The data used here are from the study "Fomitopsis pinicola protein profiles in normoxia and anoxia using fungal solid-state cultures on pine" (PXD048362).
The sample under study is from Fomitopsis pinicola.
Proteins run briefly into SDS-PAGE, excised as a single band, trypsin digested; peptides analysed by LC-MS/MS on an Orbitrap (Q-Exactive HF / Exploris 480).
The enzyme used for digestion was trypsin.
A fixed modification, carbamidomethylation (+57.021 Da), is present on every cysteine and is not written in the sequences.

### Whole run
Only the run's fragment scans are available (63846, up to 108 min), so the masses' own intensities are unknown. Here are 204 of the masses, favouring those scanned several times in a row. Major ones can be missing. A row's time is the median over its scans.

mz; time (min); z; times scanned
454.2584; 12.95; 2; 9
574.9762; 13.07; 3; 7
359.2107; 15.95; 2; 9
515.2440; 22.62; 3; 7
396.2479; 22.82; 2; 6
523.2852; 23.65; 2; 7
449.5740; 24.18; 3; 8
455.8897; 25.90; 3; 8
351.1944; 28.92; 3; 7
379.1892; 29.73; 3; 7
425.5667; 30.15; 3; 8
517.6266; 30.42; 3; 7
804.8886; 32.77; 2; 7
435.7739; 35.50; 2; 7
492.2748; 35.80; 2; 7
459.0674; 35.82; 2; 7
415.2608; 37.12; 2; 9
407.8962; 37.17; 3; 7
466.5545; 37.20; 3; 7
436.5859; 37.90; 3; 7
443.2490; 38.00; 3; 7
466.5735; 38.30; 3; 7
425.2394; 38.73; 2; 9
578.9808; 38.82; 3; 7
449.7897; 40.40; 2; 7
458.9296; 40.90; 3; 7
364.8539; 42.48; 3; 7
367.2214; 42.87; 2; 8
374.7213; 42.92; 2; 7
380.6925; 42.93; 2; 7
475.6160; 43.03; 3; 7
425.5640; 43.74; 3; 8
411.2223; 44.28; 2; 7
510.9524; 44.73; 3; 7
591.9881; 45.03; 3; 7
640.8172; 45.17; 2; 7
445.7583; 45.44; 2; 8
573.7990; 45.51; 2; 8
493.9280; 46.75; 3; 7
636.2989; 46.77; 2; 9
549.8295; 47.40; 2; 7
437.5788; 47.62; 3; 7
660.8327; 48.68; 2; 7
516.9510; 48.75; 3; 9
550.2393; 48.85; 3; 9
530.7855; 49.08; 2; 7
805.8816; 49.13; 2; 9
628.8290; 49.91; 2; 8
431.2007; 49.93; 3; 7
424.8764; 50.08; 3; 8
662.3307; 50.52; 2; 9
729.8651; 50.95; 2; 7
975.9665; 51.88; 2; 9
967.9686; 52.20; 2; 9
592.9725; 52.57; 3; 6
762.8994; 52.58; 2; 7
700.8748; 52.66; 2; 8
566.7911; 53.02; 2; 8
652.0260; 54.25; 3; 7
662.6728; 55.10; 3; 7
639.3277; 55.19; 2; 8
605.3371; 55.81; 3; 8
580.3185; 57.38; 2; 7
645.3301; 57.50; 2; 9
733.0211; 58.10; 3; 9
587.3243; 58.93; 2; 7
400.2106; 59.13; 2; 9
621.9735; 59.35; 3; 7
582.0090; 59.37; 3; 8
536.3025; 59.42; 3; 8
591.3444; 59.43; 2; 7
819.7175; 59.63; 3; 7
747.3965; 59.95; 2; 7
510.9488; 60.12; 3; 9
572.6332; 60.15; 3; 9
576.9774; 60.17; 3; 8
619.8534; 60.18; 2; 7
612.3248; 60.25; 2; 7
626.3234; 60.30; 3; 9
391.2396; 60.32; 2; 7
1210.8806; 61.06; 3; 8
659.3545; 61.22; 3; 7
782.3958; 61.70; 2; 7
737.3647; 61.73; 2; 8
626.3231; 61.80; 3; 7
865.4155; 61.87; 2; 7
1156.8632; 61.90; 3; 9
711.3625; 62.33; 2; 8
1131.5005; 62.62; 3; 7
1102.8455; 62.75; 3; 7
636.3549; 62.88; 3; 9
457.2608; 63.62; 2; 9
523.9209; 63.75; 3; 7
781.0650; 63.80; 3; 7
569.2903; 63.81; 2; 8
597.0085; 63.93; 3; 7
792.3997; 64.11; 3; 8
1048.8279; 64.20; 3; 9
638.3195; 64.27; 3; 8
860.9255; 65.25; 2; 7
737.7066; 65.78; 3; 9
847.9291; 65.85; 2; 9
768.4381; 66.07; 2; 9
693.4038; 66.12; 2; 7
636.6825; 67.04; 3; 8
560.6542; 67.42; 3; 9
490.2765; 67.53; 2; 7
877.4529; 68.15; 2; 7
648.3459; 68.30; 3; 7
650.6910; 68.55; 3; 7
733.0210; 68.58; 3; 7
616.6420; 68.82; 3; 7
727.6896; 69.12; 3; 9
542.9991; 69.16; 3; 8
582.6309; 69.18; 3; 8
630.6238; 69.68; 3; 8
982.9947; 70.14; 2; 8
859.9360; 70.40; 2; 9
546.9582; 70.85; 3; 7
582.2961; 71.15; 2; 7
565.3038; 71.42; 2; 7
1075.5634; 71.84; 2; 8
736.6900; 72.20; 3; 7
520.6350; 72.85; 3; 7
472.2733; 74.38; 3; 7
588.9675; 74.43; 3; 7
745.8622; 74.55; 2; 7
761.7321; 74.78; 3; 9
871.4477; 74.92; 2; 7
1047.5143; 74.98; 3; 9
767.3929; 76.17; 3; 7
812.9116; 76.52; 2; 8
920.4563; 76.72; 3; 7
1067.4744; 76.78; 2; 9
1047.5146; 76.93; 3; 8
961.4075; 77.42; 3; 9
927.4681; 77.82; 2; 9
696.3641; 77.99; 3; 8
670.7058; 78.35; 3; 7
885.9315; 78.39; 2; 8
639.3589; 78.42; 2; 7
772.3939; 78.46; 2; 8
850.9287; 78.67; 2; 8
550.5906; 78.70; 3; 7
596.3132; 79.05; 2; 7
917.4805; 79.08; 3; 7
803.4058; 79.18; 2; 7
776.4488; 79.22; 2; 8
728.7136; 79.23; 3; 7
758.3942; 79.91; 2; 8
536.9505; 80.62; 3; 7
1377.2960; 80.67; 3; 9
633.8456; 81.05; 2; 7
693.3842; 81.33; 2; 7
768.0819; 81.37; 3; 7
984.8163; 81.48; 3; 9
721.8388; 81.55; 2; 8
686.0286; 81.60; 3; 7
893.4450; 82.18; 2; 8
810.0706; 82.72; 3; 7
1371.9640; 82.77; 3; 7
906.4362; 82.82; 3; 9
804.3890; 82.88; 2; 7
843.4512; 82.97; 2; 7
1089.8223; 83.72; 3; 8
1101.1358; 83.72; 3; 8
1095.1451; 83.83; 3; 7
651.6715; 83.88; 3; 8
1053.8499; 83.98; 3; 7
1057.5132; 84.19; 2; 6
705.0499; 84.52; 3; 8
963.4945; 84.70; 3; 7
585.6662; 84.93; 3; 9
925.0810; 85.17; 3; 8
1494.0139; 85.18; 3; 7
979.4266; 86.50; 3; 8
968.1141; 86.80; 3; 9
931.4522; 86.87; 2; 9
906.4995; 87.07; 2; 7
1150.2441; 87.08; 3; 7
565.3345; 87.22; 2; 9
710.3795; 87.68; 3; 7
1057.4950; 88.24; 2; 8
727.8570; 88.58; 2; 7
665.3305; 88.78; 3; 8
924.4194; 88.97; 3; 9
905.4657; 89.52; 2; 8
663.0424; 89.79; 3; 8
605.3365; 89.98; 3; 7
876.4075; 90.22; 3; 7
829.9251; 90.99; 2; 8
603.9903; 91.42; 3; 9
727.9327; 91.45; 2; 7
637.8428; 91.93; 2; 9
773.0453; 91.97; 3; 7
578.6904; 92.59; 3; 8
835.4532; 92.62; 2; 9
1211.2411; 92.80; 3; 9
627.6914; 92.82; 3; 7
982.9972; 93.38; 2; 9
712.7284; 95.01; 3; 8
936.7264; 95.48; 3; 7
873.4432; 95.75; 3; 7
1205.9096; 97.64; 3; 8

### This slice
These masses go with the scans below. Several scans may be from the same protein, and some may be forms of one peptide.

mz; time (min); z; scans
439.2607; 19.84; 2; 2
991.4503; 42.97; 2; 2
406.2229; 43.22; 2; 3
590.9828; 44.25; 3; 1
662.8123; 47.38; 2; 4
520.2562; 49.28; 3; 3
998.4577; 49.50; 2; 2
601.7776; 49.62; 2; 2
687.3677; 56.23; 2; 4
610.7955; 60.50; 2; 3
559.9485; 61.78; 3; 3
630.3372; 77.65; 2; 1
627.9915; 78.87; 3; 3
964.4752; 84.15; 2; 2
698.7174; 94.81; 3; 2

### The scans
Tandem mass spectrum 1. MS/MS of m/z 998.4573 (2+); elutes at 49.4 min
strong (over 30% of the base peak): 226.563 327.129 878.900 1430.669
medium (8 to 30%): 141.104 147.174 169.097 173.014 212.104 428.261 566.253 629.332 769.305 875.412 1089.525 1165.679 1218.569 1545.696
Potential peptides:
* APAPNDPDETVMD[Methyl]SNPGVR (very low, 15%)
* APAPNDPDE[Methyl]TVMDSNPGVR (very low, 10%)
* another sequence or form (medium, 75%)
The peaks do not settle the modification site.
Protein: beta-glucosidase (FOMPIDRAFT_80649, S8DU32, Fomitopsis schrenkii), if the peptide is right
Matched peaks under the best match: y(13) = 1430.669, internal PND = 327.129, y(16)^2+ = 878.900, internal PN = 212.104, y(6) = 629.332, b(6) = 566.253, b(2) = 169.097, y(4) = 428.261, y(10) = 1089.525, y(11) = 1218.569, a(2) = 141.104, y(14) = 1545.696

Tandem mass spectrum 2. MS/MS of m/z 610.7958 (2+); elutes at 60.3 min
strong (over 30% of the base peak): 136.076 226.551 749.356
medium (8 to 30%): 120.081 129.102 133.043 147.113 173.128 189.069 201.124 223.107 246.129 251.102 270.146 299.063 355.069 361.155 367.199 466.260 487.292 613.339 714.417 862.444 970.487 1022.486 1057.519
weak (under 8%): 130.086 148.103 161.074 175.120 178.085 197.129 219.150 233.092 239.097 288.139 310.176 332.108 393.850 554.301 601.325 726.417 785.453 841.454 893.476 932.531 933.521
Potential peptides:
* YSEDLFVGYK (high, 99%)
Protein: beta-glucosidase (FOMPIDRAFT_80649, S8DU32, Fomitopsis schrenkii)
Matched peaks: Imm-Y = 136.076, a(2) = 223.107, Imm-F = 120.081, y(3) = 367.199, y(1)-H2O = 129.102, y(9) = 1057.519, y(1) = 147.113, y(8) = 970.487, b(2) = 251.102, y(5) = 613.339, y(4) = 466.260, y(6) = 726.417, internal SED = 332.108, y(1)-NH3 = 130.086, y(2) = 310.176, b(2)-H2O = 233.092

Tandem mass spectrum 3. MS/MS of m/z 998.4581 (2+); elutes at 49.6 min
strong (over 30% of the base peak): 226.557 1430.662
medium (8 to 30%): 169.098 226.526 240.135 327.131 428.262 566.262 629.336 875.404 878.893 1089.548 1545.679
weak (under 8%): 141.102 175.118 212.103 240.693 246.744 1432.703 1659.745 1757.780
Potential peptides: unassigned

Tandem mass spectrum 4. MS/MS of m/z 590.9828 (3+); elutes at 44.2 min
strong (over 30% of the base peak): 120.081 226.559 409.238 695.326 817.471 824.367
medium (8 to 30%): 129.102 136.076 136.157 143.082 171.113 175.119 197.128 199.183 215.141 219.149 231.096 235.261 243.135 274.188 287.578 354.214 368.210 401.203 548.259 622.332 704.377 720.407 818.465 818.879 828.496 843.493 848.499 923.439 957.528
Potential peptides:
* AGVKHEILVEFCNVR (high, 99%)
Protein: beta-glucosidase (FOMPIDRAFT_80649, S8DU32, Fomitopsis schrenkii)
Matched peaks: y(6) = 824.367, y(5) = 695.326, Imm-F = 120.081, y(7) = 923.439, y(1) = 175.119, b(6) = 622.332, y(2) = 274.188, b(7)^2+ = 368.210, y(4) = 548.259, b(8) = 848.499

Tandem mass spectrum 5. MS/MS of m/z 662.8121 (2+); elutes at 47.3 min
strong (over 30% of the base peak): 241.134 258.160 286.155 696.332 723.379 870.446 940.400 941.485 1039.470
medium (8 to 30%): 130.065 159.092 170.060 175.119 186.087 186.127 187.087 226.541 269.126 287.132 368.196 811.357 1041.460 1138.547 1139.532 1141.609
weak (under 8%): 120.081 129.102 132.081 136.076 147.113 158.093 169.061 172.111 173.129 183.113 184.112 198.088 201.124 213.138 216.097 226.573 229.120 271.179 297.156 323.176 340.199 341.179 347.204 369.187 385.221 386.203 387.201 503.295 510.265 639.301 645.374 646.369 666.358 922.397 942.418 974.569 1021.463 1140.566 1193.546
Potential peptides:
* WVVEDGEYTAR (high, 99%)
Protein: beta-glucosidase (FOMPIDRAFT_80649, S8DU32, Fomitopsis schrenkii)
Matched peaks: y(9) = 1039.470, a(2) = 258.160, y(8) = 940.400, b(2) = 286.155, y(6) = 696.332, Imm-W = 159.092, y(7) = 811.357, y(1) = 175.119, y(10) = 1138.547, y(4) = 510.265, y(8)-H2O = 922.397, internal VE-CO = 201.124, Imm-Y = 136.076, y(1)-NH3 = 158.093, y(3) = 347.204, internal VE = 229.120, b(3) = 385.221, y(9)-H2O = 1021.463

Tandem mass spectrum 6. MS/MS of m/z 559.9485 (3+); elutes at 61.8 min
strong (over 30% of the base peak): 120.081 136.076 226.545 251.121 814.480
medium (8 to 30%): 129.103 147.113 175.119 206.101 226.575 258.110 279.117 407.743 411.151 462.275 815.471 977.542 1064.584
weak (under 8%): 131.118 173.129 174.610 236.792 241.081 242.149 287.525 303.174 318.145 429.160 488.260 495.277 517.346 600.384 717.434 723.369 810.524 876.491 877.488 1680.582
Potential peptides:
* MFFSTSYPAELTKR (high, 99%)
Protein: beta-glucosidase (FOMPIDRAFT_80649, S8DU32, Fomitopsis schrenkii)
Matched peaks: y(7) = 814.480, a(2) = 251.121, Imm-Y = 136.076, Imm-F = 120.081, y(9) = 1064.584, y(7)^2+ = 407.743, y(1) = 175.119, y(8) = 977.542, b(2) = 279.117, y(6) = 717.434, y(4) = 517.346

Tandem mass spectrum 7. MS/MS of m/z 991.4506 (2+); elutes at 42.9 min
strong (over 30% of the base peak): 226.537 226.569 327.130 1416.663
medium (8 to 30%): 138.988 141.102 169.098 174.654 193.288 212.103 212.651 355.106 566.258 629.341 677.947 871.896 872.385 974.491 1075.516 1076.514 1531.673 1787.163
Potential peptides:
* APAPNDPDETVMDSNPGVR (fairly high, 90%)
Protein: beta-glucosidase (FOMPIDRAFT_80649, S8DU32, Fomitopsis schrenkii)
Matched peaks: y(13) = 1416.663, internal PND = 327.130, y(16)^2+ = 871.896, y(9) = 974.491, y(14) = 1531.673, y(6) = 629.341, b(6) = 566.258, y(10) = 1075.516, b(2) = 169.098, a(2) = 141.102

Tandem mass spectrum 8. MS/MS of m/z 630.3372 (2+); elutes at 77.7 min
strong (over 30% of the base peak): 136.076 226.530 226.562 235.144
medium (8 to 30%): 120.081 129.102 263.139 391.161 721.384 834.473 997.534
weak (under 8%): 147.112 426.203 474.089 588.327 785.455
Potential peptides:
* YVYLDQFLAK (fairly high, 90%)
Protein: USP domain-containing protein (FOMPIDRAFT_1028755, S8FQD5, Fomitopsis schrenkii)
Matched peaks: Imm-Y = 136.076, a(2) = 235.144, b(2) = 263.139, y(7) = 834.473, y(8) = 997.534, Imm-F = 120.081, y(1)-H2O = 129.102, internal DQF = 391.161, y(6) = 721.384, y(1) = 147.112, b(3) = 426.203

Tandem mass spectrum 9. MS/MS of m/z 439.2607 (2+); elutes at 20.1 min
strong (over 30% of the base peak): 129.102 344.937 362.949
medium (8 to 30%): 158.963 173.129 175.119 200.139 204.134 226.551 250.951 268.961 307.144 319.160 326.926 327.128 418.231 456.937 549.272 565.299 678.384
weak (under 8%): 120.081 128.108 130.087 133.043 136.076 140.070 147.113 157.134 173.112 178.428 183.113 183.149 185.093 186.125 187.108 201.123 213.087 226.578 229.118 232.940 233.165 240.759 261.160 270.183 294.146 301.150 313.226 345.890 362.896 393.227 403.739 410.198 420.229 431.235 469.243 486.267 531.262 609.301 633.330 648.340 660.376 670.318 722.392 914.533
Potential peptides:
* AKLFVDGK (high, 99%)
Protein: beta-glucosidase (FOMPIDRAFT_80649, S8DU32, Fomitopsis schrenkii)
Matched peaks: y(1)-H2O = 129.102, y(2) = 204.134, y(6) = 678.384, y(5) = 565.299, y(3) = 319.160, y(4) = 418.231, b(2) = 200.139, Imm-F = 120.081, y(1) = 147.113, y(1)-NH3 = 130.087, y(7)^2+ = 403.739, y(6)-H2O = 660.376, b(3) = 313.226, y(2)-NH3 = 187.108, y(2)-H2O = 186.125, b(2)-NH3 = 183.113, y(3)-H2O = 301.150

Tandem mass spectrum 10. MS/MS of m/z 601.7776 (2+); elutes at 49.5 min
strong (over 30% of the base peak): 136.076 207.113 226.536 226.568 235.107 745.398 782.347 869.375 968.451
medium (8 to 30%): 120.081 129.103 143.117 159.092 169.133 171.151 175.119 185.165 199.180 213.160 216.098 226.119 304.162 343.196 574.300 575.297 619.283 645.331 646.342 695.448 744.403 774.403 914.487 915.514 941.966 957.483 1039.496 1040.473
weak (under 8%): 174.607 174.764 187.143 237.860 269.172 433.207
Potential peptides:
* YAVSYWEER (high, 99%)
Protein: beta-glucosidase (FOMPIDRAFT_80649, S8DU32, Fomitopsis schrenkii)
Matched peaks: Imm-Y = 136.076, y(6) = 869.375, a(2) = 207.113, b(2) = 235.107, y(7) = 968.451, y(5) = 782.347, y(8) = 1039.496, y(4) = 619.283, y(1) = 175.119, y(2) = 304.162, Imm-W = 159.092, y(3) = 433.207

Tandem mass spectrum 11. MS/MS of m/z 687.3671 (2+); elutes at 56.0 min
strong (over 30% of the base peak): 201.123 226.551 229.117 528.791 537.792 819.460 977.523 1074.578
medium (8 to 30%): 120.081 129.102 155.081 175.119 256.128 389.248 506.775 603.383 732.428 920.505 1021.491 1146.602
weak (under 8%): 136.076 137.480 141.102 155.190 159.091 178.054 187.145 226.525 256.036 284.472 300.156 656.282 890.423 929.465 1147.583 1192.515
Potential peptides:
* DLAPGTSETITLR (high, 99%)
Protein: beta-glucosidase (FOMPIDRAFT_80649, S8DU32, Fomitopsis schrenkii)
Matched peaks: y(10) = 1074.578, y(10)^2+ = 537.792, b(2) = 229.117, a(2) = 201.123, y(9) = 977.523, y(7) = 819.460, y(10)-H2O^2+ = 528.791, internal PG = 155.081, y(8) = 920.505, y(1) = 175.119, y(5) = 603.383, internal PGT = 256.128, y(6) = 732.428, y(3) = 389.248, b(3) = 300.156

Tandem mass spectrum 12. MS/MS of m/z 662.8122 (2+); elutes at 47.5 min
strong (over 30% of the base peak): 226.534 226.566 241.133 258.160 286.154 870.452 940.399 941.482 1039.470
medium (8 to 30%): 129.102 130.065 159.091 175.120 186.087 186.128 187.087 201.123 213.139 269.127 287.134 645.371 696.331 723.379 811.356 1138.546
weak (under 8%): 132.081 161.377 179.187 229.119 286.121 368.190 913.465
Same precursor as scan 5 and at about the same time. Recurring here: that scan's b(2), y(1), y(6), y(7), y(8), y(9) and y(10).
Potential peptides:
* WVVEDGEYTAR (high, 99%)
Protein: beta-glucosidase (FOMPIDRAFT_80649, S8DU32, Fomitopsis schrenkii)
Matched peaks: y(9) = 1039.470, a(2) = 258.160, y(8) = 940.399, b(2) = 286.154, y(6) = 696.331, Imm-W = 159.091, y(7) = 811.356, y(1) = 175.120, y(10) = 1138.546, internal VE-CO = 201.123, internal VE = 229.119

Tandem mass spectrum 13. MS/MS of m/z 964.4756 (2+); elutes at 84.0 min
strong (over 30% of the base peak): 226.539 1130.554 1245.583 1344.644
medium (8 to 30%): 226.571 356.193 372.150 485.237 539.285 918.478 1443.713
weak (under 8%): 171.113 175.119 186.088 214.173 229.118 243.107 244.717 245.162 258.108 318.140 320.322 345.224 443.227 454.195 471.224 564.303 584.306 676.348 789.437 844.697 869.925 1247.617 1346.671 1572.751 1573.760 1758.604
Potential peptides:
* LGGQEVVDPDELMAEAVR (high, 99%)
Protein: beta-glucosidase (FOMPIDRAFT_80649, S8DU32, Fomitopsis schrenkii)
Matched peaks: y(10) = 1130.554, y(12) = 1344.644, y(11) = 1245.583, y(13) = 1443.713, y(8) = 918.478, b(5) = 485.237, b(4) = 356.193, internal GGQE = 372.150, y(14) isotope = 1573.760, b(6) = 584.306, b(2) = 171.113, y(6) = 676.348, y(1) = 175.119, y(3) = 345.224, y(7) = 789.437, internal QE = 258.108, internal GGQ = 243.107, y(14) = 1572.751, internal EV = 229.118, internal GQ = 186.088

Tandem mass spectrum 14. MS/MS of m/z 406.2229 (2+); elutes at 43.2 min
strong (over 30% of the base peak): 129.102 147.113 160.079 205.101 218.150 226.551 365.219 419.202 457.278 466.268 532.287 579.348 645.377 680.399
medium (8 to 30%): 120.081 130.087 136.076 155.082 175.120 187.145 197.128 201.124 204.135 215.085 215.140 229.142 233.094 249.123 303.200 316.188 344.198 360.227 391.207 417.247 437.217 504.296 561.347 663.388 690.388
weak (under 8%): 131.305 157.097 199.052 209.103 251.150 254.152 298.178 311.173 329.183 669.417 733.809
Potential peptides:
* MTLTFAK (high, 99%)
Protein: beta-glucosidase (FOMPIDRAFT_80649, S8DU32, Fomitopsis schrenkii)
Matched peaks: y(6) = 680.399, y(5) = 579.348, y(4) = 466.268, y(2) = 218.150, y(1) = 147.113, a(2) = 205.101, y(1)-H2O = 129.102, y(3) = 365.219, Imm-F = 120.081, y(1)-NH3 = 130.087, b(2)-H2O = 215.085, y(2)-NH3 = 201.124, internal TLT = 316.188, b(2) = 233.094, y(5)-H2O = 561.347, internal TLT-H2O = 298.178
Apparently also in the isolation window: EVAHILVPGVGK, 3+, precursor 406.91. Ions: y(2) = 204.135, y(3) = 303.200, y(4) = 360.227, b(4) = 437.217, y(5) = 457.278

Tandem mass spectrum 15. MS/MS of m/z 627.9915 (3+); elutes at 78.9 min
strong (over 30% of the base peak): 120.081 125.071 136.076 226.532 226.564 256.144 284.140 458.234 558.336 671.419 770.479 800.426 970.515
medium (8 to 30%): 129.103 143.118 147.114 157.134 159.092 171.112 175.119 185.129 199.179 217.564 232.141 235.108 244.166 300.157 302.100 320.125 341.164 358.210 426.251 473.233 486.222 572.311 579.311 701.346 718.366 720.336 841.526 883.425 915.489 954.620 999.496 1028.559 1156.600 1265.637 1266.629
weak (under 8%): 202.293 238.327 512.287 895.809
Potential peptides:
* IADFGLSNEIKDGDFLK (fairly high, 90%)
Protein: non-specific serine/threonine protein kinase (FOMPIDRAFT_1149531, S8DXQ3, Fomitopsis schrenkii)
Matched peaks: Imm-F = 120.081, y(1) = 147.114, y(1)-H2O = 129.103, b(2) = 185.129, a(2) = 157.134, b(3) = 300.157, y(11) = 1265.637, y(13)^2+ = 718.366, y(5) = 579.311
Apparently also in the isolation window: DGELAVLGVVGAR, 2+, precursor 628.35. Ions: y(1) = 175.119, b(3) = 302.100, b(5) = 486.222, y(6) = 558.336, y(7) = 671.419, y(9) = 841.526

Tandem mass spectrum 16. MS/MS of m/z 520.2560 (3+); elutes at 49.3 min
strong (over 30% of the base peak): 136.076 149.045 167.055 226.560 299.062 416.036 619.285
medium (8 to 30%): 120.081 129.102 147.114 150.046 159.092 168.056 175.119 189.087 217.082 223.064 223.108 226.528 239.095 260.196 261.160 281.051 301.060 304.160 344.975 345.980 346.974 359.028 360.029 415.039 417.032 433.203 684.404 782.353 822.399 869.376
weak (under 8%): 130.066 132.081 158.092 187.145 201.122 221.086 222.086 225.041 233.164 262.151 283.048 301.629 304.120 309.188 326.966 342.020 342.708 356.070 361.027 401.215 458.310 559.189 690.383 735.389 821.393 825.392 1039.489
Against scan 10, this peptide measures about 356.21 Da heavier. Shared peaks include that scan's y(1), y(2), y(3), y(4), y(5), y(6) and y(8).
Potential peptides:
* LDKYAVSYWEER (high, 99%)
Protein: beta-glucosidase (FOMPIDRAFT_80649, S8DU32, Fomitopsis schrenkii)
Matched peaks: Imm-Y = 136.076, y(4) = 619.285, Imm-W = 159.092, y(1) = 175.119, y(3) = 433.203, y(2) = 304.160, y(6) = 869.376, y(5) = 782.353, a(2) = 201.122, y(4)-NH3^2+ = 301.629, b(6) = 690.383, y(8) = 1039.489, y(1)-NH3 = 158.092

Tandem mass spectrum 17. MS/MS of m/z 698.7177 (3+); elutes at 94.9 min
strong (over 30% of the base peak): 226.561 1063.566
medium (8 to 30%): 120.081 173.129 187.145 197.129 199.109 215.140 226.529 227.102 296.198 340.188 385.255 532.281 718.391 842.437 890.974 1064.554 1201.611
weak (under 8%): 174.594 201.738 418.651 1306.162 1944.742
Potential peptides:
* ITVPEILQHPFFTADLPR (fairly high, 90%)
Protein: non-specific serine/threonine protein kinase (FOMPIDRAFT_1149531, S8DXQ3, Fomitopsis schrenkii)
Matched peaks: y(9) = 1063.566, b(2)-H2O = 197.129, y(15)^2+ = 890.974, b(3)-H2O = 296.198, b(2) = 215.140, y(3) = 385.255, internal PE = 227.102, y(14)^2+ = 842.437, Imm-F = 120.081, a(2) = 187.145, internal PEILQH = 718.391, y(9)^2+ = 532.281, internal PEI = 340.188, internal PE-CO = 199.109

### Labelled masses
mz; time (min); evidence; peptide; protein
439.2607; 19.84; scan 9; AKLFVDGK; beta-glucosidase (S8DU32)
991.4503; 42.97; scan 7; APAPNDPDETVMDSNPGVR; beta-glucosidase (S8DU32)
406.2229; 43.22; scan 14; MTLTFAK; beta-glucosidase (S8DU32)
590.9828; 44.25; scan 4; AGVKHEILVEFCNVR; beta-glucosidase (S8DU32)
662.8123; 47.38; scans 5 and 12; WVVEDGEYTAR; beta-glucosidase (S8DU32)
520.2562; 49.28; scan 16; LDKYAVSYWEER; beta-glucosidase (S8DU32)
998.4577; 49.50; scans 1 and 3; APAPNDPDETVMD[Methyl]SNPGVR (only a guess); beta-glucosidase (S8DU32), if the peptide is right
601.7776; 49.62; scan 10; YAVSYWEER; beta-glucosidase (S8DU32)
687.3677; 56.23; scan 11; DLAPGTSETITLR; beta-glucosidase (S8DU32)
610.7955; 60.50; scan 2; YSEDLFVGYK; beta-glucosidase (S8DU32)
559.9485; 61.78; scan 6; MFFSTSYPAELTKR; beta-glucosidase (S8DU32)
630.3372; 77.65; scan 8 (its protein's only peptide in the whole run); YVYLDQFLAK; USP domain-containing protein (S8FQD5) (rests on one peptide)
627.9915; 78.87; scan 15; IADFGLSNEIKDGDFLK; non-specific serine/threonine protein kinase (S8DXQ3)
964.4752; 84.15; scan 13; LGGQEVVDPDELMAEAVR; beta-glucosidase (S8DU32)
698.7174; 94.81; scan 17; ITVPEILQHPFFTADLPR; non-specific serine/threonine protein kinase (S8DXQ3)

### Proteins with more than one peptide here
- Scans 2, 4, 5, 6, 7, 9, 10, 11, 12, 13, 14 and 16: 11 peptides of beta-glucosidase (FOMPIDRAFT_80649, S8DU32, Fomitopsis schrenkii). These scans cover residues 449-462, 490-497, 528-579, 676-682, 702-711, 797-821 and 825-835 of its 862 residues. Scan 1 may belong here too.
- Scans 15 and 17: 2 peptides of non-specific serine/threonine protein kinase (FOMPIDRAFT_1149531, S8DXQ3, Fomitopsis schrenkii). These scans cover residues 155-171 and 257-274 of its 639 residues.